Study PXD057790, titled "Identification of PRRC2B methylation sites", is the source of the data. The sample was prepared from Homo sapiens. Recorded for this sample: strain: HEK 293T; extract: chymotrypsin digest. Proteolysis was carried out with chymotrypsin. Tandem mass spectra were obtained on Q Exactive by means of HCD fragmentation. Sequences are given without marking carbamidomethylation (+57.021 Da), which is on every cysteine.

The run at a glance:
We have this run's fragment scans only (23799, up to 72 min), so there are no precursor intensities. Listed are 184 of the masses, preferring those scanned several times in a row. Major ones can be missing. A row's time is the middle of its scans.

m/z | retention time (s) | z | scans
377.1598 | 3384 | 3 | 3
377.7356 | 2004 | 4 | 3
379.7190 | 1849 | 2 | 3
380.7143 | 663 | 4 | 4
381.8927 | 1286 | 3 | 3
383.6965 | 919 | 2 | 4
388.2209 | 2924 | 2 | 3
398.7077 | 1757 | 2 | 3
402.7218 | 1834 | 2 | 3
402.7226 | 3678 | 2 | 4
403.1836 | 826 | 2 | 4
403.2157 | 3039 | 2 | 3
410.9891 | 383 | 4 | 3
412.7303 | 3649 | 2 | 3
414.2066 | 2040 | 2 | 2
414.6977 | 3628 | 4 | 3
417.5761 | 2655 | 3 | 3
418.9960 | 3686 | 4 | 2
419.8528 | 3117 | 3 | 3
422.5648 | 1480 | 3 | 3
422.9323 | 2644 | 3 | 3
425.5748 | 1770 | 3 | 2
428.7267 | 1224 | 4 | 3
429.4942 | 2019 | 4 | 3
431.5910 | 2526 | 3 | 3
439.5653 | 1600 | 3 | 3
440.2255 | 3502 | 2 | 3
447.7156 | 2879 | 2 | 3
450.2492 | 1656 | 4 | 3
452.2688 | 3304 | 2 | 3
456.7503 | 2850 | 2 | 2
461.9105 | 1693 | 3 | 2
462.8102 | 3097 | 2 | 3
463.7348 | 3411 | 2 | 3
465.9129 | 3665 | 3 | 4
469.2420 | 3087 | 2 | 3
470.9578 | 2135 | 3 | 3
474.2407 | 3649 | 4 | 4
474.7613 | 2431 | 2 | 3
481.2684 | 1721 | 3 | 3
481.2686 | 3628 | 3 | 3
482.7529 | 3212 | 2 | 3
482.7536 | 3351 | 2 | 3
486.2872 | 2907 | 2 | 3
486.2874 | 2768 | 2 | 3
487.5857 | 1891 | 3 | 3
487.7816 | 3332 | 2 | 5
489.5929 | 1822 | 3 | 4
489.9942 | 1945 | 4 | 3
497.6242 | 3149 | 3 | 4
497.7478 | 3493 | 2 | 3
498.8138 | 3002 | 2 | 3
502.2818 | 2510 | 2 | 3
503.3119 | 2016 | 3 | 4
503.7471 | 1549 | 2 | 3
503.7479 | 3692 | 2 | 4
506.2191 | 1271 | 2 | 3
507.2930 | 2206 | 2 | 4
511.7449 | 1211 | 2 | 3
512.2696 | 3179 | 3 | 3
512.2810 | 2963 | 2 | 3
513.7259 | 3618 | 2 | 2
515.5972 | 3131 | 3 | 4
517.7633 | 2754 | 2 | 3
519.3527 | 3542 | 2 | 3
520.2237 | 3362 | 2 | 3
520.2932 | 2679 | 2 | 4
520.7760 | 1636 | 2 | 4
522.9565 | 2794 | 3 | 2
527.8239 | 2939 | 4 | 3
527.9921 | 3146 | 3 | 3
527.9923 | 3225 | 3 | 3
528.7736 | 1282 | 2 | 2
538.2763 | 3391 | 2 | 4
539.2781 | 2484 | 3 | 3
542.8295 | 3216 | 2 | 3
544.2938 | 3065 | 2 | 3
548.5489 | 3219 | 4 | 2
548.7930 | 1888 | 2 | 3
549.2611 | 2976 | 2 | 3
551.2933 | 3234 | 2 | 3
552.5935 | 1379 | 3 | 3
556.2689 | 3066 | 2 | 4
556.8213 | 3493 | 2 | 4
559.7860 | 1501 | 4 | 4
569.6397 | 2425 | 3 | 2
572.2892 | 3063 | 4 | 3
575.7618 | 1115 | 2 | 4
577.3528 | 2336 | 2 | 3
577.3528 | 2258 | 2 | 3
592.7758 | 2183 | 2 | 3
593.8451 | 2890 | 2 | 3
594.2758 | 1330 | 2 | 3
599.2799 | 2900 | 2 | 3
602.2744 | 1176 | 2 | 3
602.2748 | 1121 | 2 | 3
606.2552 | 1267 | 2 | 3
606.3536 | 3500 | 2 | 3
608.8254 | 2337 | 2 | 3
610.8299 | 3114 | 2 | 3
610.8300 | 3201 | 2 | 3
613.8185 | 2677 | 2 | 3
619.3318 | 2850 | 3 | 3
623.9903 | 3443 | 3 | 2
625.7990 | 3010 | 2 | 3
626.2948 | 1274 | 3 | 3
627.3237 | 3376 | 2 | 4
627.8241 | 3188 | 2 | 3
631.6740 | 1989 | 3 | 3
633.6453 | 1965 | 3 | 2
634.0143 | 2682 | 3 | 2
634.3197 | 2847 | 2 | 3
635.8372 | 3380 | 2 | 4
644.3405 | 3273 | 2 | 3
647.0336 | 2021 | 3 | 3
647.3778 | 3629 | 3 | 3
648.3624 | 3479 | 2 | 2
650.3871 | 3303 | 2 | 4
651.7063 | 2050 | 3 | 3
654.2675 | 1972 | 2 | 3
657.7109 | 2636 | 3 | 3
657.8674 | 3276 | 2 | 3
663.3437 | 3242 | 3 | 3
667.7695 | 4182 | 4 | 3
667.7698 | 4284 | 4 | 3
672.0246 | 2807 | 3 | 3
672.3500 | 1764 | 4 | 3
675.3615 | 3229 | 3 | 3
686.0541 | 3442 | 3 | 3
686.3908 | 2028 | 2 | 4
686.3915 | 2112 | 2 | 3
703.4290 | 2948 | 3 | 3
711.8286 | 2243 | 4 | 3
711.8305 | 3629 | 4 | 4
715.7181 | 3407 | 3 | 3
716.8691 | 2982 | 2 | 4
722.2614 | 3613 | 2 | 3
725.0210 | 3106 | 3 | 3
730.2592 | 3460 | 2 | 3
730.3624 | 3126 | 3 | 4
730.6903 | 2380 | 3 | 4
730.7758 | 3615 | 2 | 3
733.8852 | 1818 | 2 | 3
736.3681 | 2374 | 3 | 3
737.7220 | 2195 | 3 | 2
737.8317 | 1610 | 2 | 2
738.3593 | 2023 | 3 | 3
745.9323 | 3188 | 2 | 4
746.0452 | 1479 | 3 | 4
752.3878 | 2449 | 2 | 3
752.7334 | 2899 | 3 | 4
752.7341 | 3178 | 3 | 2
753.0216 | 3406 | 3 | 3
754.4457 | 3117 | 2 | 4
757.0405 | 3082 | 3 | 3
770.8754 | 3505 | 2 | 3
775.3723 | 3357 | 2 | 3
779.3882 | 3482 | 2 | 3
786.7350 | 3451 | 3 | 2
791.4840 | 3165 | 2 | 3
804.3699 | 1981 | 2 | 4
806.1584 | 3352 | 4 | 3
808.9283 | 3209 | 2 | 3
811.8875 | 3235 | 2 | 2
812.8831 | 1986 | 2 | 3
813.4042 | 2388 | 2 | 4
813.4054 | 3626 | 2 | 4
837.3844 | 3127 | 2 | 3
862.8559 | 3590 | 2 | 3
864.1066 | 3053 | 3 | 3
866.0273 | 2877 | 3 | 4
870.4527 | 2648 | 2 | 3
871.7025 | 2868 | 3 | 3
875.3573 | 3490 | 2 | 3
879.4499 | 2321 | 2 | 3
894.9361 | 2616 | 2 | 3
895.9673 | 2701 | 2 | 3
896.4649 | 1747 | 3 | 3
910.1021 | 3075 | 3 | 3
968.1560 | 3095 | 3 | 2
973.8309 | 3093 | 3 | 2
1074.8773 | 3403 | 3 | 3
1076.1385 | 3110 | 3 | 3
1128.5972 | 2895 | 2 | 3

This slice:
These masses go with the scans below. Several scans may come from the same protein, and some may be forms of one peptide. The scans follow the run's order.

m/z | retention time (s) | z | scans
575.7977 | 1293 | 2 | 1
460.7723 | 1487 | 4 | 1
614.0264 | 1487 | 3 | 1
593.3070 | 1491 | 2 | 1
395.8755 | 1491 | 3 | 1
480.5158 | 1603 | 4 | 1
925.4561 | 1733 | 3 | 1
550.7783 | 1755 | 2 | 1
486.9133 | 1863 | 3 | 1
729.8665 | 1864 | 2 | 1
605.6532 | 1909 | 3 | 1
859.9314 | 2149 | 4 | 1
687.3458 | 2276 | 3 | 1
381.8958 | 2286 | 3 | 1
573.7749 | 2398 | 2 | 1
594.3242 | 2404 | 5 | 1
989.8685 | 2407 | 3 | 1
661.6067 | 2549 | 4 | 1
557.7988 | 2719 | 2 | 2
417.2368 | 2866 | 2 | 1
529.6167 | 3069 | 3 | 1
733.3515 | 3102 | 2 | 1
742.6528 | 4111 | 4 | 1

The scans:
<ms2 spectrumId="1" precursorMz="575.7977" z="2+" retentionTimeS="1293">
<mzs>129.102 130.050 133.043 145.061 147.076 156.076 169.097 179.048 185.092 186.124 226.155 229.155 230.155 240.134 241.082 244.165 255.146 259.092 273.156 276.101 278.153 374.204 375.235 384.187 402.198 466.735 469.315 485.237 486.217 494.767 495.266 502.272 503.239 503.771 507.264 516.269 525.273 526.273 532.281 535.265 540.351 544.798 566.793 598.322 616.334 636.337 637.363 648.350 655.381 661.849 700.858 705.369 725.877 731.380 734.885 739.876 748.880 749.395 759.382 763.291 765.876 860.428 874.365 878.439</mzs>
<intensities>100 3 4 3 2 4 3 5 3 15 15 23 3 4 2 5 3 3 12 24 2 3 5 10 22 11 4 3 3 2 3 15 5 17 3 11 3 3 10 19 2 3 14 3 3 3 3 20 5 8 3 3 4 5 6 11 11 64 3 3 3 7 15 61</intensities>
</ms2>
Likeliest peptide: SGKETICRVT (0.99)
From: Small ribosomal subunit protein uS11 (RPS14, P62263)
Assigned peaks: 375.235 -> y3 | 535.265 -> y4 | 648.350 -> y5 | 749.395 -> y6 | 878.439 -> y7 | 503.771 -> y8^2 | 532.281 -> y9^2 | 145.061 -> b2 | 273.156 -> b3 | 402.198 -> b4 | 616.334 -> b6 | 466.735 -> b8^2 | 516.269 -> b9^2 | 731.380 -> y6-18 | 860.428 -> y7-18 | 494.767 -> y8-18^2 | 255.146 -> b3-18 | 384.187 -> b4-18 | 485.237 -> b5-18 | 486.217 -> b5-17 | 598.322 -> b6-18 | 507.264 -> b9-18^2 | 374.204 -> a4 | 566.793 -> prec-18^2 | 186.124 -> internal GK | 133.043 -> imm. C(cam)

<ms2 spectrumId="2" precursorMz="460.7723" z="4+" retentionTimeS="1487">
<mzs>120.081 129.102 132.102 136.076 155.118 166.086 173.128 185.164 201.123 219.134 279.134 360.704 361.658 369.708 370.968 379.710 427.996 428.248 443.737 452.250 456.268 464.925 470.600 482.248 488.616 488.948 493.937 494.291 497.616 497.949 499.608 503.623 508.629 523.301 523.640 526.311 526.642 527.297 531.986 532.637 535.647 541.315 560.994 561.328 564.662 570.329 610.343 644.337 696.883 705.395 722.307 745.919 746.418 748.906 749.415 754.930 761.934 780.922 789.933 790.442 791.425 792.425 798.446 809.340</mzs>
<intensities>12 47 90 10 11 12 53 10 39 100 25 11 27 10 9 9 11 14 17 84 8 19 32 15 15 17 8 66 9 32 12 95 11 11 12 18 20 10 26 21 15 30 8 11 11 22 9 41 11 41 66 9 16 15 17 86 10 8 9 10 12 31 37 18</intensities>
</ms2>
Likeliest peptide: APRKGKEKKEEQVISL (0.90)
From: Small ribosomal subunit protein uS11 (RPS14, P62263)
Assigned peaks: 132.102 -> y1 | 219.134 -> y2 | 705.395 -> b12^2 | 470.600 -> b12^3 | 754.930 -> b13^2 | 503.623 -> b13^3 | 541.315 -> b14^3 | 570.329 -> b15^3 | 201.123 -> y2-18 | 696.883 -> b12-17^2 | 745.919 -> b13-18^2 | 746.418 -> b13-17^2 | 456.268 -> prec-18^4 | 428.248 -> internal QVIS

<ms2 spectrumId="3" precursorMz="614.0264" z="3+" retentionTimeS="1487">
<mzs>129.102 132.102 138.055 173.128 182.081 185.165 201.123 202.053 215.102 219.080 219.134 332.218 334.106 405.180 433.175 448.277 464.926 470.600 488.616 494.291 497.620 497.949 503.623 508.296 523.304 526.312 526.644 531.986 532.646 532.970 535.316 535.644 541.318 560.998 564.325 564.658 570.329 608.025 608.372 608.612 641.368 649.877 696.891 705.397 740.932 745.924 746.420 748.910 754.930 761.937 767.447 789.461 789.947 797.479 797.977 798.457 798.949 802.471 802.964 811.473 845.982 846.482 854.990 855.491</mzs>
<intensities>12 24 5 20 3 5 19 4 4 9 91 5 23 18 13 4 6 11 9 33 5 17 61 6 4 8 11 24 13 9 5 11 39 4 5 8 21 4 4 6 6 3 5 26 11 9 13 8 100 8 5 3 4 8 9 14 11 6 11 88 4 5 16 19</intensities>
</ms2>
The same neutral mass as scan 2, in a different charge state and at about the same time. Shared peaks include that scan's b12^2, b13^2, y1 and y2.
Likeliest peptide: APRKGKEKKEEQVISL (0.90)
From: Small ribosomal subunit protein uS11 (RPS14, P62263)
Assigned peaks: 132.102 -> y1 | 219.134 -> y2 | 332.218 -> y3 | 767.447 -> b7 | 448.277 -> b8^2 | 641.368 -> b11^2 | 705.397 -> b12^2 | 754.930 -> b13^2 | 811.473 -> b14^2 | 854.990 -> b15^2 | 201.123 -> y2-18 | 745.924 -> b13-18^2 | 746.420 -> b13-17^2 | 802.471 -> b14-18^2 | 802.964 -> b14-17^2 | 845.982 -> b15-18^2 | 846.482 -> b15-17^2 | 608.025 -> prec-18^3 | 855.491 -> b15^2 M+1

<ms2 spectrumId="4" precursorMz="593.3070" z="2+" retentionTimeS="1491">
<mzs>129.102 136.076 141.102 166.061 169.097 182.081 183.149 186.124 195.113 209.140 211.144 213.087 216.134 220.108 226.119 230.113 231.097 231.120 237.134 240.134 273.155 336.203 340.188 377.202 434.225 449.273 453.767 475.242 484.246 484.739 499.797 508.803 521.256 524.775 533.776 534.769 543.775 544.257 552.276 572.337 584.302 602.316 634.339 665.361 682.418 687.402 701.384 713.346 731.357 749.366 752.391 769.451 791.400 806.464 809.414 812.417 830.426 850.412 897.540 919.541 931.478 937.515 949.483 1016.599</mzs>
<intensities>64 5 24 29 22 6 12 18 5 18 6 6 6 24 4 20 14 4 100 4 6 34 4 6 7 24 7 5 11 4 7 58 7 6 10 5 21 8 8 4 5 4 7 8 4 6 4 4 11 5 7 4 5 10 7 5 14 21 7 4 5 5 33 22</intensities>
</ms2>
Likeliest peptide: VHVTDLSGKET (0.99)
From: Small ribosomal subunit protein uS11 (RPS14, P62263)
Assigned peaks: 377.202 -> y3 | 434.225 -> y4 | 521.256 -> y5 | 634.339 -> y6 | 749.366 -> y7 | 850.412 -> y8 | 949.483 -> y9 | 475.242 -> y9^2 | 543.775 -> y10^2 | 237.134 -> b2 | 336.203 -> b3 | 552.276 -> b5 | 665.361 -> b6 | 752.391 -> b7 | 809.414 -> b8 | 937.515 -> b9 | 533.776 -> b10^2 | 231.097 -> y2-18 | 731.357 -> y7-18 | 931.478 -> y9-18 | 534.769 -> y10-18^2 | 791.400 -> b8-18 | 524.775 -> b10-18^2 | 209.140 -> a2 | 584.302 -> prec-18^2 | 186.124 -> internal GK | 273.155 -> internal SGK

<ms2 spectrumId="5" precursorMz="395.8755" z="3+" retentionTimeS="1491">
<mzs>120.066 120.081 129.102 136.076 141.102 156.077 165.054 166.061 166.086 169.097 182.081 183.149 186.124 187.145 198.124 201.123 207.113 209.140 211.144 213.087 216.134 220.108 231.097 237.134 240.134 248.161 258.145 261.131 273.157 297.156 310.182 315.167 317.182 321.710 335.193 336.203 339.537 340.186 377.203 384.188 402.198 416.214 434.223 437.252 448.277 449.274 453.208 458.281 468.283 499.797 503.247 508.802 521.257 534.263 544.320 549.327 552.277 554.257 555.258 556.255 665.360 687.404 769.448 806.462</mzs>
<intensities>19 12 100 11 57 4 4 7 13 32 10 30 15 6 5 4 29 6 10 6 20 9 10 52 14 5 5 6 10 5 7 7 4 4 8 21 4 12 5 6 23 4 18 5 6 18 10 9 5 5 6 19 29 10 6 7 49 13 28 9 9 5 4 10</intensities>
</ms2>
Same neutral mass as scan 4, at another charge and at about the same time. Recurring here: that scan's b2, b3, b5, b6, y3, y4 and y5.
Likeliest peptide: VHVTDLSGKET (0.99)
From: Small ribosomal subunit protein uS11 (RPS14, P62263)
Assigned peaks: 120.066 -> y1 | 377.203 -> y3 | 434.223 -> y4 | 521.257 -> y5 | 261.131 -> y5^2 | 237.134 -> b2 | 336.203 -> b3 | 437.252 -> b4 | 552.277 -> b5 | 665.360 -> b6 | 231.097 -> y2-18 | 416.214 -> y4-18 | 503.247 -> y5-18 | 534.263 -> b5-18 | 209.140 -> a2 | 240.134 -> internal LSG-18 | 258.145 -> internal LSG | 273.157 -> internal SGK | 297.156 -> internal GKE-18 | 315.167 -> internal GKE | 402.198 -> internal SGKE | 453.208 -> internal HVTD

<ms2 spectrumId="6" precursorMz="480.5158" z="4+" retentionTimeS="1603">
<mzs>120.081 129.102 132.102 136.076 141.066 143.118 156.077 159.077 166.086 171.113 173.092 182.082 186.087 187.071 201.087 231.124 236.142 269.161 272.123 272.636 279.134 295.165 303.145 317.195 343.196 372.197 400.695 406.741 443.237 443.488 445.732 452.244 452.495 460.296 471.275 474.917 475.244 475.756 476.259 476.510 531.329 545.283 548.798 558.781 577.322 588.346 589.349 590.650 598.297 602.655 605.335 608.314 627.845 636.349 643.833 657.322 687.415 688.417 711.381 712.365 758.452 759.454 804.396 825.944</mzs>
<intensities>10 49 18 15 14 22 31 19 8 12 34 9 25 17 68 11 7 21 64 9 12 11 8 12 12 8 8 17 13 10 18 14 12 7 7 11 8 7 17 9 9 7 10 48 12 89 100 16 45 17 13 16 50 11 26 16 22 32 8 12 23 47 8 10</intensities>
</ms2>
Likeliest peptide: DRRDHPLPEVAHVKHL (0.90)
From: Cytochrome c oxidase subunit 4 isoform 1, mitochondrial (COX4I1, P13073)
Assigned peaks: 132.102 -> y1 | 269.161 -> y2 | 317.195 -> y5^2 | 445.732 -> b7^2 | 558.781 -> b9^2 | 608.314 -> b10^2 | 643.833 -> b11^2 | 712.365 -> b12^2 | 475.244 -> b12^3 | 825.944 -> b14^2 | 476.259 -> prec-17^4 | 476.510 -> prec-17^4 M+1

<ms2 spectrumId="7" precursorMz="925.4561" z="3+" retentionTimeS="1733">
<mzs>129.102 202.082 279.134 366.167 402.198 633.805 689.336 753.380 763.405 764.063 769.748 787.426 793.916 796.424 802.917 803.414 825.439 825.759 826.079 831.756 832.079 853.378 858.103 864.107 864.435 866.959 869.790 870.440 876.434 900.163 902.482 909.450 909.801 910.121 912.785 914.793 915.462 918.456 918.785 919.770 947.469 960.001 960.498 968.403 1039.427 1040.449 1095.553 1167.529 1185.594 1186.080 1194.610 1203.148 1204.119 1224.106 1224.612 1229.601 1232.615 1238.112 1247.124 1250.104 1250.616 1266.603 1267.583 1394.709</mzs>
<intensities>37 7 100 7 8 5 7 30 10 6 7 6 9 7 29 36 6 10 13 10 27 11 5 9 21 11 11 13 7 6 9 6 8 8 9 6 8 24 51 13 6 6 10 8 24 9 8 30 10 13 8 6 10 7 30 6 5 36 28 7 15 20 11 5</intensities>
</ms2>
Likeliest peptide: SGKETICRVTGGMKVKADRDESSPY at M+3 (0.90)
From: Small ribosomal subunit protein uS11 (RPS14, P62263)
Assigned peaks: 279.134 -> y2 | 366.167 -> y3 | 853.378 -> y7 | 968.403 -> y8 | 1039.427 -> y9 | 1167.529 -> y10 | 1266.603 -> y11 | 633.805 -> y11^2 | 1394.709 -> y12 | 1185.594 -> y21^2 | 1250.104 -> y22^2 | 876.434 -> y23^3 | 402.198 -> b4 | 689.336 -> b13^2 | 753.380 -> b14^2 | 802.917 -> b15^2 | 866.959 -> b16^2 | 902.482 -> b17^2 | 960.001 -> b18^2 | 1095.553 -> b20^2 | 1247.124 -> b23^2 | 1229.601 -> b12-17 | 793.916 -> b15-18^2 | 1194.610 -> b22-18^2 | 1238.112 -> b23-18^2 | 918.456 -> prec-18^3 | 918.785 -> prec-17^3 | 803.414 -> b15^2 M+1 | 960.498 -> b18^2 M+1 | 1250.616 -> y22^2 M+1

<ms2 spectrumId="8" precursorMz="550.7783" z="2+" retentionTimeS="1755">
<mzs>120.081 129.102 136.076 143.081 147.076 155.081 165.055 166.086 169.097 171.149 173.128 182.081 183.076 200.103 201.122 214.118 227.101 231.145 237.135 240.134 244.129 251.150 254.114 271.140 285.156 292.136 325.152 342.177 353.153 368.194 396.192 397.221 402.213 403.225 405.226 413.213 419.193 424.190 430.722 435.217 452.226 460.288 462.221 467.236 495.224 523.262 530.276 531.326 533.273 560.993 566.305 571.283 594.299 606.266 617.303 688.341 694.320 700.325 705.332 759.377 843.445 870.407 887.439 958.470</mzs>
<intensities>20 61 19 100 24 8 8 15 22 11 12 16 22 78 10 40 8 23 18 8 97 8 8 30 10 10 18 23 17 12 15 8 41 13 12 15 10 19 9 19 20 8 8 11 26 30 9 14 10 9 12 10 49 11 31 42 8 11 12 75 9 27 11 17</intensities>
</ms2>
Likeliest peptide: AAAQAASQHVF (0.99)
From: Exosome complex component RRP46 (EXOSC5, Q9NQT4)
Assigned peaks: 166.086 -> y1 | 402.213 -> y3 | 530.276 -> y4 | 617.303 -> y5 | 688.341 -> y6 | 759.377 -> y7 | 887.439 -> y8 | 958.470 -> y9 | 143.081 -> b2 | 214.118 -> b3 | 342.177 -> b4 | 413.213 -> b5 | 571.283 -> b7 | 870.407 -> y8-17 | 435.217 -> y8-18^2 | 325.152 -> b4-17 | 396.192 -> b5-17 | 271.140 -> internal AAQ | 424.190 -> internal ASQH | 452.226 -> internal SQHV | 120.081 -> imm. F

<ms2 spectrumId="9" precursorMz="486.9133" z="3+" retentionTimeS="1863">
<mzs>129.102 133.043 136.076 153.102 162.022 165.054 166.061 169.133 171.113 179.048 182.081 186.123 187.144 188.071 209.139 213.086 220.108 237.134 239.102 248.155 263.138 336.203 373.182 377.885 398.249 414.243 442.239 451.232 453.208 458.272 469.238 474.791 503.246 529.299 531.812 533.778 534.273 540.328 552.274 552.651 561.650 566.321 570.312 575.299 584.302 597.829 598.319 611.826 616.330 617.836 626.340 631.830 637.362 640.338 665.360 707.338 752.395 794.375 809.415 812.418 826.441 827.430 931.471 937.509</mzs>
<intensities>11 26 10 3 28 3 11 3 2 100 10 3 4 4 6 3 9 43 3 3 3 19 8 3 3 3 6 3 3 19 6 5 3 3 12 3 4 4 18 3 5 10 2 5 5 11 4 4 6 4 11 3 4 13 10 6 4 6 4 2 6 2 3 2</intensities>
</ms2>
Compared with scan 5, the neutral mass is about 273.11 Da heavier. Shared peaks include that scan's b2, b3, b5 and b6. Moved by the same mass: scan 5's y4 to 707.338 (y6 here), y5 to 794.375 (y7 here).
Likeliest peptide: VHVTDLSGKETIC (0.99)
From: Small ribosomal subunit protein uS11 (RPS14, P62263)
Assigned peaks: 179.048 -> y1 | 707.338 -> y6 | 794.375 -> y7 | 237.134 -> b2 | 336.203 -> b3 | 552.274 -> b5 | 665.360 -> b6 | 752.395 -> b7 | 809.415 -> b8 | 937.509 -> b9 | 533.778 -> b10^2 | 584.302 -> b11^2 | 575.299 -> b11-18^2 | 209.139 -> a2 | 637.362 -> a6 | 186.123 -> internal GK | 453.208 -> internal HVTD | 133.043 -> imm. C(cam)

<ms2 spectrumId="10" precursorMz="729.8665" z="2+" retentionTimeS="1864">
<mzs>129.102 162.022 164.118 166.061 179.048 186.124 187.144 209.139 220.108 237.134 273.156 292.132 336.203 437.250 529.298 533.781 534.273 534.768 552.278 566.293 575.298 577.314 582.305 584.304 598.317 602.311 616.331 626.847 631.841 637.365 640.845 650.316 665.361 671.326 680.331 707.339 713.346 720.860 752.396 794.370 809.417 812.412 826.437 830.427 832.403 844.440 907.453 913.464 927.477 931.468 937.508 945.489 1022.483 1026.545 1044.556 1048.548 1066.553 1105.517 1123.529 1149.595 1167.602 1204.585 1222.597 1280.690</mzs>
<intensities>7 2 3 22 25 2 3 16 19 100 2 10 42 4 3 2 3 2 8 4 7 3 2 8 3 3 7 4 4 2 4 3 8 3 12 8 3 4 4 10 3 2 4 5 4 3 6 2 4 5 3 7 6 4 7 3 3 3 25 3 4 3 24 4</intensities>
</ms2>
Same neutral mass as scan 9, at another charge and at about the same time. The peaks in common include that scan's b7, b8, b9, b10^2, b11^2, y1, y6 and y7.
Likeliest peptide: VHVTDLSGKETIC (0.99)
From: Small ribosomal subunit protein uS11 (RPS14, P62263)
Assigned peaks: 179.048 -> y1 | 292.132 -> y2 | 650.316 -> y5 | 707.339 -> y6 | 794.370 -> y7 | 907.453 -> y8 | 1022.483 -> y9 | 1123.529 -> y10 | 1222.597 -> y11 | 680.331 -> y12^2 | 237.134 -> b2 | 336.203 -> b3 | 437.250 -> b4 | 552.278 -> b5 | 665.361 -> b6 | 752.396 -> b7 | 809.417 -> b8 | 937.508 -> b9 | 1066.553 -> b10 | 533.781 -> b10^2 | 1167.602 -> b11 | 584.304 -> b11^2 | 1280.690 -> b12 | 640.845 -> b12^2 | 1105.517 -> y10-18 | 1204.585 -> y11-18 | 671.326 -> y12-18^2 | 1048.548 -> b10-18 | 1149.595 -> b11-18 | 575.298 -> b11-18^2 | 631.841 -> b12-18^2 | 209.139 -> a2 | 637.365 -> a6 | 720.860 -> prec-18^2 | 186.124 -> internal GK | 273.156 -> internal SGK

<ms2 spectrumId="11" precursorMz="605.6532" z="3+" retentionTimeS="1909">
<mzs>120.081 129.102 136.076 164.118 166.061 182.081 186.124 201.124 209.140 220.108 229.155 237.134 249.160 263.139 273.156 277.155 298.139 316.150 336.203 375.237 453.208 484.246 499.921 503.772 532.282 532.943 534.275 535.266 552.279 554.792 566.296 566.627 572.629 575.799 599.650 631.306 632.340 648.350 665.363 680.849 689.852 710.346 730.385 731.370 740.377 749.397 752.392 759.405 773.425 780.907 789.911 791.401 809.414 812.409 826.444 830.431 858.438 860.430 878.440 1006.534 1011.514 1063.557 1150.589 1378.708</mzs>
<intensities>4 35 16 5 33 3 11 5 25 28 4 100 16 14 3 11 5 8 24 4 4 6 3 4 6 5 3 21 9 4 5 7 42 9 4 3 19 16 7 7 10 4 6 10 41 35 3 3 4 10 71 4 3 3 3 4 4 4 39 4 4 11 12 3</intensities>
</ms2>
Against scan 10, this peptide measures about 356.22 Da heavier. The peaks in common include that scan's b2, b3, b5, b6, b7 and b8. Moved by the same mass: that scan's y1 to 535.266 (y4 here), y2 to 648.350 (y5 here), y5 to 1006.534 (y8 here), y6 to 1063.557 (y9 here), y7 to 1150.589 (y10 here).
Likeliest peptide: VHVTDLSGKETICRVT (0.99)
From: Small ribosomal subunit protein uS11 (RPS14, P62263)
Assigned peaks: 375.237 -> y3 | 535.266 -> y4 | 648.350 -> y5 | 749.397 -> y6 | 878.440 -> y7 | 1006.534 -> y8 | 503.772 -> y8^2 | 1063.557 -> y9 | 532.282 -> y9^2 | 1150.589 -> y10 | 575.799 -> y10^2 | 632.340 -> y11^2 | 1378.708 -> y12 | 689.852 -> y12^2 | 740.377 -> y13^2 | 789.911 -> y14^2 | 858.438 -> y15^2 | 572.629 -> y15^3 | 237.134 -> b2 | 336.203 -> b3 | 552.279 -> b5 | 665.363 -> b6 | 752.392 -> b7 | 809.414 -> b8 | 201.124 -> y2-18 | 860.430 -> y7-18 | 680.849 -> y12-18^2 | 731.370 -> y13-18^2 | 780.907 -> y14-18^2 | 791.401 -> b8-18 | 209.140 -> a2 | 599.650 -> prec-18^3 | 186.124 -> internal GK | 273.156 -> internal SGK | 298.139 -> internal VTD-18 | 316.150 -> internal VTD | 453.208 -> internal HVTD

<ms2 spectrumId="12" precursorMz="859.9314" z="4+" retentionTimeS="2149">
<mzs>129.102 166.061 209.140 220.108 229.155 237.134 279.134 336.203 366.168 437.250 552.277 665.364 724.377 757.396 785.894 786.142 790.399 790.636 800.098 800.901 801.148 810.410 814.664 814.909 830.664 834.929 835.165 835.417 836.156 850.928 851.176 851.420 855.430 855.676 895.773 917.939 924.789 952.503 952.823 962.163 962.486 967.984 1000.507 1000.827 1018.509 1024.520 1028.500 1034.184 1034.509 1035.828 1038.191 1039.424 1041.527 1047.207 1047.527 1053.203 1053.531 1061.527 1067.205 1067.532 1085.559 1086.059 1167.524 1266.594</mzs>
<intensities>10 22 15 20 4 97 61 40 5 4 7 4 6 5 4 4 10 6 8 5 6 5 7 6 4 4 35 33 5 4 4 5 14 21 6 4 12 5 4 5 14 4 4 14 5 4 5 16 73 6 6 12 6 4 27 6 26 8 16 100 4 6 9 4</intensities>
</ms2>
Likeliest peptide: VHVTDLSGKETICRVTGGMKVKADRDESSPY at M+1 (0.90)
From: Small ribosomal subunit protein uS11 (RPS14, P62263)
Assigned peaks: 279.134 -> y2 | 366.168 -> y3 | 1039.424 -> y9 | 1167.524 -> y10 | 1266.594 -> y11 | 962.163 -> y26^3 | 1000.507 -> y27^3 | 1034.184 -> y28^3 | 1067.205 -> y29^3 | 237.134 -> b2 | 336.203 -> b3 | 437.250 -> b4 | 552.277 -> b5 | 665.364 -> b6 | 1085.559 -> b20^2 | 1053.203 -> b29^3 | 790.399 -> b14-17^2 | 209.140 -> a2 | 855.430 -> prec-17^4 | 855.676 -> prec-17^4 M+1 | 1034.509 -> y28^3 M+1 | 1053.531 -> b29^3 M+1 | 1067.532 -> y29^3 M+1 | 1086.059 -> b20^2 M+1

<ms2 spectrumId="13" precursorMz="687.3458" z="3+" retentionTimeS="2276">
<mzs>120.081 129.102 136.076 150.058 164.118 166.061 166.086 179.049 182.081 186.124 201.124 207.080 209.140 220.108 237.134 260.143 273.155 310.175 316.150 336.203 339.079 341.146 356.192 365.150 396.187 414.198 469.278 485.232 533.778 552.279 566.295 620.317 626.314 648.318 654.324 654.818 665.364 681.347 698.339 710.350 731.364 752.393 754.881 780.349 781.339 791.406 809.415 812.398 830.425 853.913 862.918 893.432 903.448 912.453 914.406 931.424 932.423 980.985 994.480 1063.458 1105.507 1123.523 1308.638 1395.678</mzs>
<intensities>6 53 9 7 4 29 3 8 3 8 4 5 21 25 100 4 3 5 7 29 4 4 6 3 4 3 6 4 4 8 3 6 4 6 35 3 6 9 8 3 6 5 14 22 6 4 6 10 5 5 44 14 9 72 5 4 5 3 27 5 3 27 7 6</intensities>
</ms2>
Compared with scan 11, this peptide measures about 245.08 Da heavier. Recurring here: scan 11's b2, b3, b5, b6, b7 and b8. Shifted by that mass: scan 11's y3 to 620.317 (y6 here), y4 to 780.349 (y7 here), y5 to 893.432 (y8 here), y6 to 994.480 (y9 here), y7 to 1123.523 (y10 here).
Likeliest peptide: VHVTDLSGKETICRVTGGM (0.99)
From: Small ribosomal subunit protein uS11 (RPS14, P62263)
Assigned peaks: 150.058 -> y1 | 207.080 -> y2 | 365.150 -> y4 | 620.317 -> y6 | 780.349 -> y7 | 893.432 -> y8 | 994.480 -> y9 | 1123.523 -> y10 | 626.314 -> y11^2 | 1308.638 -> y12 | 654.818 -> y12^2 | 1395.678 -> y13 | 698.339 -> y13^2 | 754.881 -> y14^2 | 812.398 -> y15^2 | 862.918 -> y16^2 | 912.453 -> y17^2 | 980.985 -> y18^2 | 654.324 -> y18^3 | 237.134 -> b2 | 336.203 -> b3 | 552.279 -> b5 | 665.364 -> b6 | 752.393 -> b7 | 809.415 -> b8 | 533.778 -> b10^2 | 1105.507 -> y10-18 | 853.913 -> y16-18^2 | 903.448 -> y17-18^2 | 791.406 -> b8-18 | 209.140 -> a2 | 681.347 -> prec-18^3 | 186.124 -> internal GK | 201.124 -> internal VT | 273.155 -> internal SGK | 316.150 -> internal VTD

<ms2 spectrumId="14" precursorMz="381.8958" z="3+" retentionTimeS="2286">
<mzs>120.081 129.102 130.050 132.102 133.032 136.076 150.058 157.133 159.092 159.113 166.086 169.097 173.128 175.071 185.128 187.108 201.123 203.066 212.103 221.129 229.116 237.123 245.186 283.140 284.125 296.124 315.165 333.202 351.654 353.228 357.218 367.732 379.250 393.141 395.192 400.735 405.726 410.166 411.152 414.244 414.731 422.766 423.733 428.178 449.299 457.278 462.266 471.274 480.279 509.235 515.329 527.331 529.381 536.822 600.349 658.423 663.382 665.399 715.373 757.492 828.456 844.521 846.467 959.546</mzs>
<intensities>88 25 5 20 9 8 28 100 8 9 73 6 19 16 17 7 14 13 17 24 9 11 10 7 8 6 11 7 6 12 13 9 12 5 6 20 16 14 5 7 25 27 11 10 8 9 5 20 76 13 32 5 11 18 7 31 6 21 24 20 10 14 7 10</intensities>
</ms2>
Likeliest peptide: ALDSVERKLL (0.99)
From: Exosome complex component RRP46 (EXOSC5, Q9NQT4)
Assigned peaks: 132.102 -> y1 | 245.186 -> y2 | 529.381 -> y4 | 658.423 -> y5 | 757.492 -> y6 | 379.250 -> y6^2 | 844.521 -> y7 | 422.766 -> y7^2 | 959.546 -> y8 | 480.279 -> y8^2 | 536.822 -> y9^2 | 185.128 -> b2 | 471.274 -> y8-18^2 | 157.133 -> a2 | 414.244 -> internal ERK | 527.331 -> internal ERKL

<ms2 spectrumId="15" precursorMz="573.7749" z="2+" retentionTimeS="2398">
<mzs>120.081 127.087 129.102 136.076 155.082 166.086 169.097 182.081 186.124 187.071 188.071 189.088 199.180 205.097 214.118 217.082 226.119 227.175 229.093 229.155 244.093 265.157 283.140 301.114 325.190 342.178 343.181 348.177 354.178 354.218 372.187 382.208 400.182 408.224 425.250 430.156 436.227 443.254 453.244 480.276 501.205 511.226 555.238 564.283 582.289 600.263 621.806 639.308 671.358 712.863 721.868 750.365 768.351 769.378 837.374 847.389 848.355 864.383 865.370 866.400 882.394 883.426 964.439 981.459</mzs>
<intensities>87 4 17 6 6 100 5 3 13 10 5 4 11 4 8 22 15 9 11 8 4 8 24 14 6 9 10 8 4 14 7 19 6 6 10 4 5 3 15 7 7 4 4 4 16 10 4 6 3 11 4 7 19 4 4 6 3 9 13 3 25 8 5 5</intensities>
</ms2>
Likeliest peptide: GPQVAEGENVF (0.99)
From: Small ribosomal subunit protein uS11 (RPS14, P62263)
Assigned peaks: 166.086 -> y1 | 265.157 -> y2 | 155.082 -> b2 | 283.140 -> b3 | 382.208 -> b4 | 453.244 -> b5 | 582.289 -> b6 | 639.308 -> b7 | 768.351 -> b8 | 882.394 -> b9 | 981.459 -> b10 | 847.389 -> y8-17 | 564.283 -> b6-18 | 864.383 -> b9-18 | 865.370 -> b9-17 | 964.439 -> b10-17 | 127.087 -> a2 | 425.250 -> a5 | 186.124 -> internal NV-28 | 187.071 -> internal EG | 214.118 -> internal NV | 226.119 -> internal PQ | 244.093 -> internal EN | 301.114 -> internal GEN | 400.182 -> internal GENV | 430.156 -> internal EGEN | 120.081 -> imm. F

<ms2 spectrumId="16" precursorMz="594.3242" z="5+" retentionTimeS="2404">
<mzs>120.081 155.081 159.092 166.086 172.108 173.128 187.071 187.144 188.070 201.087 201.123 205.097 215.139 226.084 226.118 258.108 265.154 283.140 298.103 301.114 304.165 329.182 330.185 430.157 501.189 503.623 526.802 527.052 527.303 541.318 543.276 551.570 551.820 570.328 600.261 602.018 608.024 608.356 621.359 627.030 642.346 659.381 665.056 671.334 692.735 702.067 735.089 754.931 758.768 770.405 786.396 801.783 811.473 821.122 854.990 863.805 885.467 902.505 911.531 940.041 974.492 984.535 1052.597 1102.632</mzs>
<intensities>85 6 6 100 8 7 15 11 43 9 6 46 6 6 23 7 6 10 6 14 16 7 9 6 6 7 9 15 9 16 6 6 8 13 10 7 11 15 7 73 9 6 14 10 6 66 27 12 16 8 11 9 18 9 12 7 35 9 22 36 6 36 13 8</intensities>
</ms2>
Against scan 2, the neutral mass is about 1127.52 Da heavier. The peaks in common include scan 2's b13^2, b13^3, b14^3 and b15^3.
Likeliest peptide: APRKGKEKKEEQVISLGPQVAEGENVF (0.99)
From: Small ribosomal subunit protein uS11 (RPS14, P62263)
Assigned peaks: 166.086 -> y1 | 265.154 -> y2 | 754.931 -> b13^2 | 503.623 -> b13^3 | 811.473 -> b14^2 | 541.318 -> b14^3 | 854.990 -> b15^2 | 570.328 -> b15^3 | 911.531 -> b16^2 | 608.024 -> b16^3 | 940.041 -> b17^2 | 627.030 -> b17^3 | 659.381 -> b18^3 | 1052.597 -> b19^2 | 702.067 -> b19^3 | 735.089 -> b20^3 | 758.768 -> b21^3 | 801.783 -> b22^3 | 863.805 -> b24^3 | 155.081 -> internal GP | 173.128 -> internal IS-28 | 187.071 -> internal EG | 201.087 -> internal AE | 201.123 -> internal IS | 226.118 -> internal PQ | 258.108 -> internal EQ | 283.140 -> internal GPQ | 301.114 -> internal GEN | 430.157 -> internal EGEN | 120.081 -> imm. F | 608.356 -> b16^3 M+1

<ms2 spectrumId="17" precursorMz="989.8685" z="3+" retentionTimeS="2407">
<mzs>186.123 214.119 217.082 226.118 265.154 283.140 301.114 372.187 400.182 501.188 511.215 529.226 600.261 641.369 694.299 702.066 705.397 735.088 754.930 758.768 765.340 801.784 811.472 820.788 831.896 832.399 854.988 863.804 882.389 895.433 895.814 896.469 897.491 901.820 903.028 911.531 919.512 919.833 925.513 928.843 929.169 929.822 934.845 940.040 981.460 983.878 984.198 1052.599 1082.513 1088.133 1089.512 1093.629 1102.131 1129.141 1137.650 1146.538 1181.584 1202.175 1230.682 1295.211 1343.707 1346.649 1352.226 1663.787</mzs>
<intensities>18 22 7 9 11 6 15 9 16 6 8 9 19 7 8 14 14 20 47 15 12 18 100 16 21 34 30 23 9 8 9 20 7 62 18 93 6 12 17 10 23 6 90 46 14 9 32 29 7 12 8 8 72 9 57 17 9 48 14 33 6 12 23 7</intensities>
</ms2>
The same neutral mass as scan 16, at another charge and at about the same time. The peaks in common include scan 16's b13^2, b14^2, b15^2, b16^2, b17^2, b19^2 and y2.
Likeliest peptide: APRKGKEKKEEQVISLGPQVAEGENVF (0.99)
From: Small ribosomal subunit protein uS11 (RPS14, P62263)
Assigned peaks: 265.154 -> y2 | 694.299 -> y6 | 765.340 -> y7 | 1089.512 -> y10 | 1146.538 -> y11 | 1346.649 -> y13 | 641.369 -> b11^2 | 705.397 -> b12^2 | 754.930 -> b13^2 | 811.472 -> b14^2 | 854.988 -> b15^2 | 911.531 -> b16^2 | 940.040 -> b17^2 | 1052.599 -> b19^2 | 1102.131 -> b20^2 | 1137.650 -> b21^2 | 1202.175 -> b22^2 | 1230.682 -> b23^2 | 1295.211 -> b24^2 | 1352.226 -> b25^2 | 1093.629 -> b20-17^2 | 1129.141 -> b21-17^2 | 1343.707 -> b25-17^2 | 984.198 -> prec-17^3 | 186.123 -> internal KG | 214.119 -> internal NV | 226.118 -> internal PQ | 283.140 -> internal GPQ | 301.114 -> internal GEN | 400.182 -> internal GENV

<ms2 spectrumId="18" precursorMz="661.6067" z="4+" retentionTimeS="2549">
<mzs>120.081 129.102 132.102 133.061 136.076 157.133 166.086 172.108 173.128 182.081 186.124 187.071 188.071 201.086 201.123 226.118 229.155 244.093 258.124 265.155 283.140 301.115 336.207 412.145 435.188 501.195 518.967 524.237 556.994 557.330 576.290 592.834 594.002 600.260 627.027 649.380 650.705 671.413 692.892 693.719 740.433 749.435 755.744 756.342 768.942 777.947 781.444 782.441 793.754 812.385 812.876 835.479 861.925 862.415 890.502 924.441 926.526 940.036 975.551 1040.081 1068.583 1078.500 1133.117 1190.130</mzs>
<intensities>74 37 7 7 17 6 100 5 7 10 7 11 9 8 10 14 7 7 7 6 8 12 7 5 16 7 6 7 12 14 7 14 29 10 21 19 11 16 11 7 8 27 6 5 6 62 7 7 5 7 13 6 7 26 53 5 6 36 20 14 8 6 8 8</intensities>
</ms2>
Against scan 17, this peptide measures about 324.19 Da lighter. Shared peaks include scan 17's y2. Moved by the same mass, divided by the ion's charge: that scan's b13^2 to 592.834 (b10^2 here), b14^2 to 649.380 (b11^2 here), b15^2 to 692.892 (b12^2 here), b16^2 to 749.435 (b13^2 here), b17^2 to 777.947 (b14^2 here).
Likeliest peptide: KGKEKKEEQVISLGPQVAEGENVF (0.99)
From: Small ribosomal subunit protein uS11 (RPS14, P62263)
Assigned peaks: 166.086 -> y1 | 265.155 -> y2 | 186.124 -> b2 | 592.834 -> b10^2 | 649.380 -> b11^2 | 692.892 -> b12^2 | 749.435 -> b13^2 | 777.947 -> b14^2 | 518.967 -> b14^3 | 890.502 -> b16^2 | 594.002 -> b16^3 | 940.036 -> b17^2 | 627.027 -> b17^3 | 975.551 -> b18^2 | 650.705 -> b18^3 | 1040.081 -> b19^2 | 693.719 -> b19^3 | 1068.583 -> b20^2 | 1133.117 -> b21^2 | 755.744 -> b21^3 | 1190.130 -> b22^2 | 793.754 -> b22^3 | 740.433 -> b13-18^2 | 768.942 -> b14-18^2 | 173.128 -> internal IS-28 | 187.071 -> internal EG | 201.086 -> internal AE | 201.123 -> internal IS | 226.118 -> internal PQ | 244.093 -> internal EN | 283.140 -> internal GPQ | 301.115 -> internal GEN | 120.081 -> imm. F

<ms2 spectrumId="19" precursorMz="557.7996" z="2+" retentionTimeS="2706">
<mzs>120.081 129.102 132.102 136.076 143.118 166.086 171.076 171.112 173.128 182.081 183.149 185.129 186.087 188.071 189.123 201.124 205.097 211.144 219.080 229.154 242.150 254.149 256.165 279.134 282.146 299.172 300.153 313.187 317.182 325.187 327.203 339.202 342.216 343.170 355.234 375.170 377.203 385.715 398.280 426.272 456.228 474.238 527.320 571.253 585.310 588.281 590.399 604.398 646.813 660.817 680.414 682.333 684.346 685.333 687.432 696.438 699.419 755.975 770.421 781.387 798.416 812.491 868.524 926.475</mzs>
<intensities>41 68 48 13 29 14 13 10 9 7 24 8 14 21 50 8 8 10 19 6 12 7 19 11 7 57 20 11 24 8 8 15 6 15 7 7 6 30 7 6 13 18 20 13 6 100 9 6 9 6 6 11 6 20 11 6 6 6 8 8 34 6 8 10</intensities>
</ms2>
Likeliest peptide: DMKVNPIQGL (0.99)
From: Cytochrome c oxidase subunit 4 isoform 1, mitochondrial (COX4I1, P13073)
Assigned peaks: 132.102 -> y1 | 189.123 -> y2 | 317.182 -> y3 | 527.320 -> y5 | 868.524 -> y8 | 375.170 -> b3 | 474.238 -> b4 | 588.281 -> b5 | 685.333 -> b6 | 343.170 -> b6^2 | 798.416 -> b7 | 926.475 -> b8 | 171.112 -> y2-18 | 299.172 -> y3-18 | 300.153 -> y3-17 | 456.228 -> b4-18 | 571.253 -> b5-17 | 781.387 -> b7-17 | 219.080 -> a2 | 770.421 -> a7 | 183.149 -> internal PI-28 | 186.087 -> internal QG | 211.144 -> internal PI | 242.150 -> internal IQ | 325.187 -> internal NPI | 339.202 -> internal PIQ | 342.216 -> internal KVN

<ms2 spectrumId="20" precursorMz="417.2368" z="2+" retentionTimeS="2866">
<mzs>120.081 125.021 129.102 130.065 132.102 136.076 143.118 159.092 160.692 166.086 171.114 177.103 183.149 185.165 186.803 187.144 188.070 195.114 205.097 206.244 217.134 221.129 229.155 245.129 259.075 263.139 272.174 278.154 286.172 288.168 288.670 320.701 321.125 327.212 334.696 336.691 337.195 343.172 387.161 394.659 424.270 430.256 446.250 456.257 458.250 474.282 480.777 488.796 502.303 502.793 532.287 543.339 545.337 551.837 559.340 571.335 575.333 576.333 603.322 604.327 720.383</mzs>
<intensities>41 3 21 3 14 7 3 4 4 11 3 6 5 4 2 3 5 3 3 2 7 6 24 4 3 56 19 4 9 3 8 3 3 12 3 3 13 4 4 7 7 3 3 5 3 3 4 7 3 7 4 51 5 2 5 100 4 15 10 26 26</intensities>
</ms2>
Likeliest peptide: LGRPFPF (0.90)
From: Midasin (MDN1, Q9NU22)
Assigned peaks: 166.086 -> y1 | 263.139 -> y2 | 720.383 -> y6 | 171.114 -> b2 | 327.212 -> b3 | 424.270 -> b4 | 571.335 -> b5 | 286.172 -> b5^2 | 334.696 -> b6^2 | 245.129 -> y2-18 | 143.118 -> a2 | 543.339 -> a5 | 458.250 -> internal GRPF | 120.081 -> imm. F

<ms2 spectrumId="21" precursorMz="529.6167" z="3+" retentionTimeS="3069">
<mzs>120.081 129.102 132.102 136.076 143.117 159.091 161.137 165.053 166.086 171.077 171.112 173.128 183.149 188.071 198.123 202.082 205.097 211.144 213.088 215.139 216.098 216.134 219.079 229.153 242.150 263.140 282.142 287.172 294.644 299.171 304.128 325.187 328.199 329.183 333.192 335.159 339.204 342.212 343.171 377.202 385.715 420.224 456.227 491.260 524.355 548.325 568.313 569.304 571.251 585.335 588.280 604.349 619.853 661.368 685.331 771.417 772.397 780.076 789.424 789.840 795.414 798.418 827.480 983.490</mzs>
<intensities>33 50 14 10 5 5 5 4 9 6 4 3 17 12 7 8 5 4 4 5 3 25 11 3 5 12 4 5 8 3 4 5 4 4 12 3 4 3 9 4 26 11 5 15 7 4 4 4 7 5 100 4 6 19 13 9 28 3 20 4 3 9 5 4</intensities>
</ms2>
Against scan 19, the neutral mass is about 472.24 Da heavier. Recurring here: scan 19's b5, b6, b6^2 and b7. Shifted by that mass: that scan's y1 to 604.349 (y5 here), y2 to 661.368 (y6 here), y3 to 789.424 (y7 here).
Likeliest peptide: DMKVNPIQGLASKW (0.99)
From: Cytochrome c oxidase subunit 4 isoform 1, mitochondrial (COX4I1, P13073)
Assigned peaks: 205.097 -> y1 | 333.192 -> y2 | 420.224 -> y3 | 491.260 -> y4 | 604.349 -> y5 | 661.368 -> y6 | 789.424 -> y7 | 588.280 -> b5 | 294.644 -> b5^2 | 685.331 -> b6 | 343.171 -> b6^2 | 798.418 -> b7 | 983.490 -> b9 | 771.417 -> y7-18 | 772.397 -> y7-17 | 456.227 -> b4-18 | 571.251 -> b5-17 | 219.079 -> a2 | 143.117 -> internal GL-28 | 171.112 -> internal GL | 183.149 -> internal PI-28 | 198.123 -> internal SK-18 | 211.144 -> internal PI | 216.134 -> internal SK | 242.150 -> internal IQ | 287.172 -> internal ASK | 299.171 -> internal IQG | 325.187 -> internal NPI | 329.183 -> internal GLAS | 339.204 -> internal PIQ | 342.212 -> internal KVN | 159.091 -> imm. W

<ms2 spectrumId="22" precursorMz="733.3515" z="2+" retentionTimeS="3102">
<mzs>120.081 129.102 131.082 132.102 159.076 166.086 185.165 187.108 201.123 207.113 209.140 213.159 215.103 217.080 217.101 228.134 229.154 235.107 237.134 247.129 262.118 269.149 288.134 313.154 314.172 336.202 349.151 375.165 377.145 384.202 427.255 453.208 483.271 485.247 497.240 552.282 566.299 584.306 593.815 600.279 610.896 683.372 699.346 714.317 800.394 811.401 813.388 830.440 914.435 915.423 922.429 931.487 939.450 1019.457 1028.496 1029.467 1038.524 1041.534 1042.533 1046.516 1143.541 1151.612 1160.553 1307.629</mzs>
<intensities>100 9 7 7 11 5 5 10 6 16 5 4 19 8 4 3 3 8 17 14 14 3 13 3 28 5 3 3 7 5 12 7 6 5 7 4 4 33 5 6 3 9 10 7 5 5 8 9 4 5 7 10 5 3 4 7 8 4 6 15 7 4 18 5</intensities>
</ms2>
Likeliest peptide: ASFNDTFVHVTDL (0.99)
From: Small ribosomal subunit protein uS11 (RPS14, P62263)
Assigned peaks: 132.102 -> y1 | 247.129 -> y2 | 584.306 -> y5 | 683.372 -> y6 | 830.440 -> y7 | 931.487 -> y8 | 1046.516 -> y9 | 1160.553 -> y10 | 1307.629 -> y11 | 159.076 -> b2 | 1019.457 -> b9 | 566.299 -> y5-18 | 1028.496 -> y9-18 | 1143.541 -> y10-17 | 288.134 -> b3-18 | 131.082 -> a2 | 201.123 -> internal VT | 207.113 -> internal SF-28 | 209.140 -> internal VH-28 | 217.080 -> internal DT | 235.107 -> internal SF | 237.134 -> internal VH | 262.118 -> internal FN | 336.202 -> internal VHV | 349.151 -> internal SFN | 377.145 -> internal FND | 384.202 -> internal FVH | 453.208 -> internal HVTD | 483.271 -> internal FVHV | 485.247 -> internal TFVH | 120.081 -> imm. F

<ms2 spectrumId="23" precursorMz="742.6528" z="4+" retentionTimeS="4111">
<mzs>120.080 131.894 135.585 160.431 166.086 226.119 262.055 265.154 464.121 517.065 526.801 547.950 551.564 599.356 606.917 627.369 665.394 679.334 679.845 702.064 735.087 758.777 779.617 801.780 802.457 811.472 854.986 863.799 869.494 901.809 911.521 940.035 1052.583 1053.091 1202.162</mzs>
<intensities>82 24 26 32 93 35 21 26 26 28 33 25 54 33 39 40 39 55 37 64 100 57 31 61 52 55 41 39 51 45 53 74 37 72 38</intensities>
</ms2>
Same neutral mass as scan 17, at another charge, but 28 min later. Shared peaks include scan 17's b14^2, b15^2, b16^2, b17^2, b19^2, b22^2 and y2.
Likeliest peptide: APRKGKEKKEEQVISLGPQVAEGENVF (0.90)
From: Small ribosomal subunit protein uS11 (RPS14, P62263)
Assigned peaks: 166.086 -> y1 | 265.154 -> y2 | 811.472 -> b14^2 | 854.986 -> b15^2 | 911.521 -> b16^2 | 940.035 -> b17^2 | 1052.583 -> b19^2 | 702.064 -> b19^3 | 735.087 -> b20^3 | 758.777 -> b21^3 | 1202.162 -> b22^2 | 801.780 -> b22^3 | 863.799 -> b24^3 | 901.809 -> b25^3 | 802.457 -> b14-18^2 | 226.119 -> internal PQ | 120.080 -> imm. F | 1053.091 -> b19^2 M+1

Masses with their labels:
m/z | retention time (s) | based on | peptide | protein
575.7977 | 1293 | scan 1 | SGKETICRVT | RPS14
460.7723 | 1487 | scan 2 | APRKGKEKKEEQVISL | RPS14
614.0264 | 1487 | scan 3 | APRKGKEKKEEQVISL | RPS14
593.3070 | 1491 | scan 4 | VHVTDLSGKET | RPS14
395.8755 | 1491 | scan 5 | VHVTDLSGKET | RPS14
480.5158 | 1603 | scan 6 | DRRDHPLPEVAHVKHL | COX4I1
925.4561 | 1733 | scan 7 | SGKETICRVTGGMKVKADRDESSPY at M+3 | RPS14
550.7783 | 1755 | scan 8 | AAAQAASQHVF | EXOSC5
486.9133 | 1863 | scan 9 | VHVTDLSGKETIC | RPS14
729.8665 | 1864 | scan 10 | VHVTDLSGKETIC | RPS14
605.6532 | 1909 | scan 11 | VHVTDLSGKETICRVT | RPS14
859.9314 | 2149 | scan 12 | VHVTDLSGKETICRVTGGMKVKADRDESSPY at M+1 | RPS14
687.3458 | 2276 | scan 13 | VHVTDLSGKETICRVTGGM | RPS14
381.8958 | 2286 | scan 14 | ALDSVERKLL | EXOSC5
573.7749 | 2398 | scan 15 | GPQVAEGENVF | RPS14
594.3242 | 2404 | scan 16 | APRKGKEKKEEQVISLGPQVAEGENVF | RPS14
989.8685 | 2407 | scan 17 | APRKGKEKKEEQVISLGPQVAEGENVF | RPS14
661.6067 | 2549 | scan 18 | KGKEKKEEQVISLGPQVAEGENVF | RPS14
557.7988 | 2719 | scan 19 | DMKVNPIQGL | COX4I1
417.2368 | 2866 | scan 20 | LGRPFPF | MDN1
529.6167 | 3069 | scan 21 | DMKVNPIQGLASKW | COX4I1
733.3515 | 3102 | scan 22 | ASFNDTFVHVTDL | RPS14
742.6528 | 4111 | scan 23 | APRKGKEKKEEQVISLGPQVAEGENVF | RPS14

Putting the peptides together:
- Scans 1, 2, 3, 4, 5, 7, 9, 10, 11, 12, 13, 15, 16, 17, 18, 22 and 23: 12 peptides of Small ribosomal subunit protein uS11 (RPS14, P62263). These scans cover residues 2-28 and 35-72 of its 151 residues.
- Scans 6, 19 and 21: 3 peptides of Cytochrome c oxidase subunit 4 isoform 1, mitochondrial (COX4I1, P13073). These scans cover residues 40-55 and 147-160 of its 169 residues.
- Scans 8 and 14: 2 peptides of Exosome complex component RRP46 (EXOSC5, Q9NQT4). These scans cover residues 184-193 and 211-221 of its 235 residues.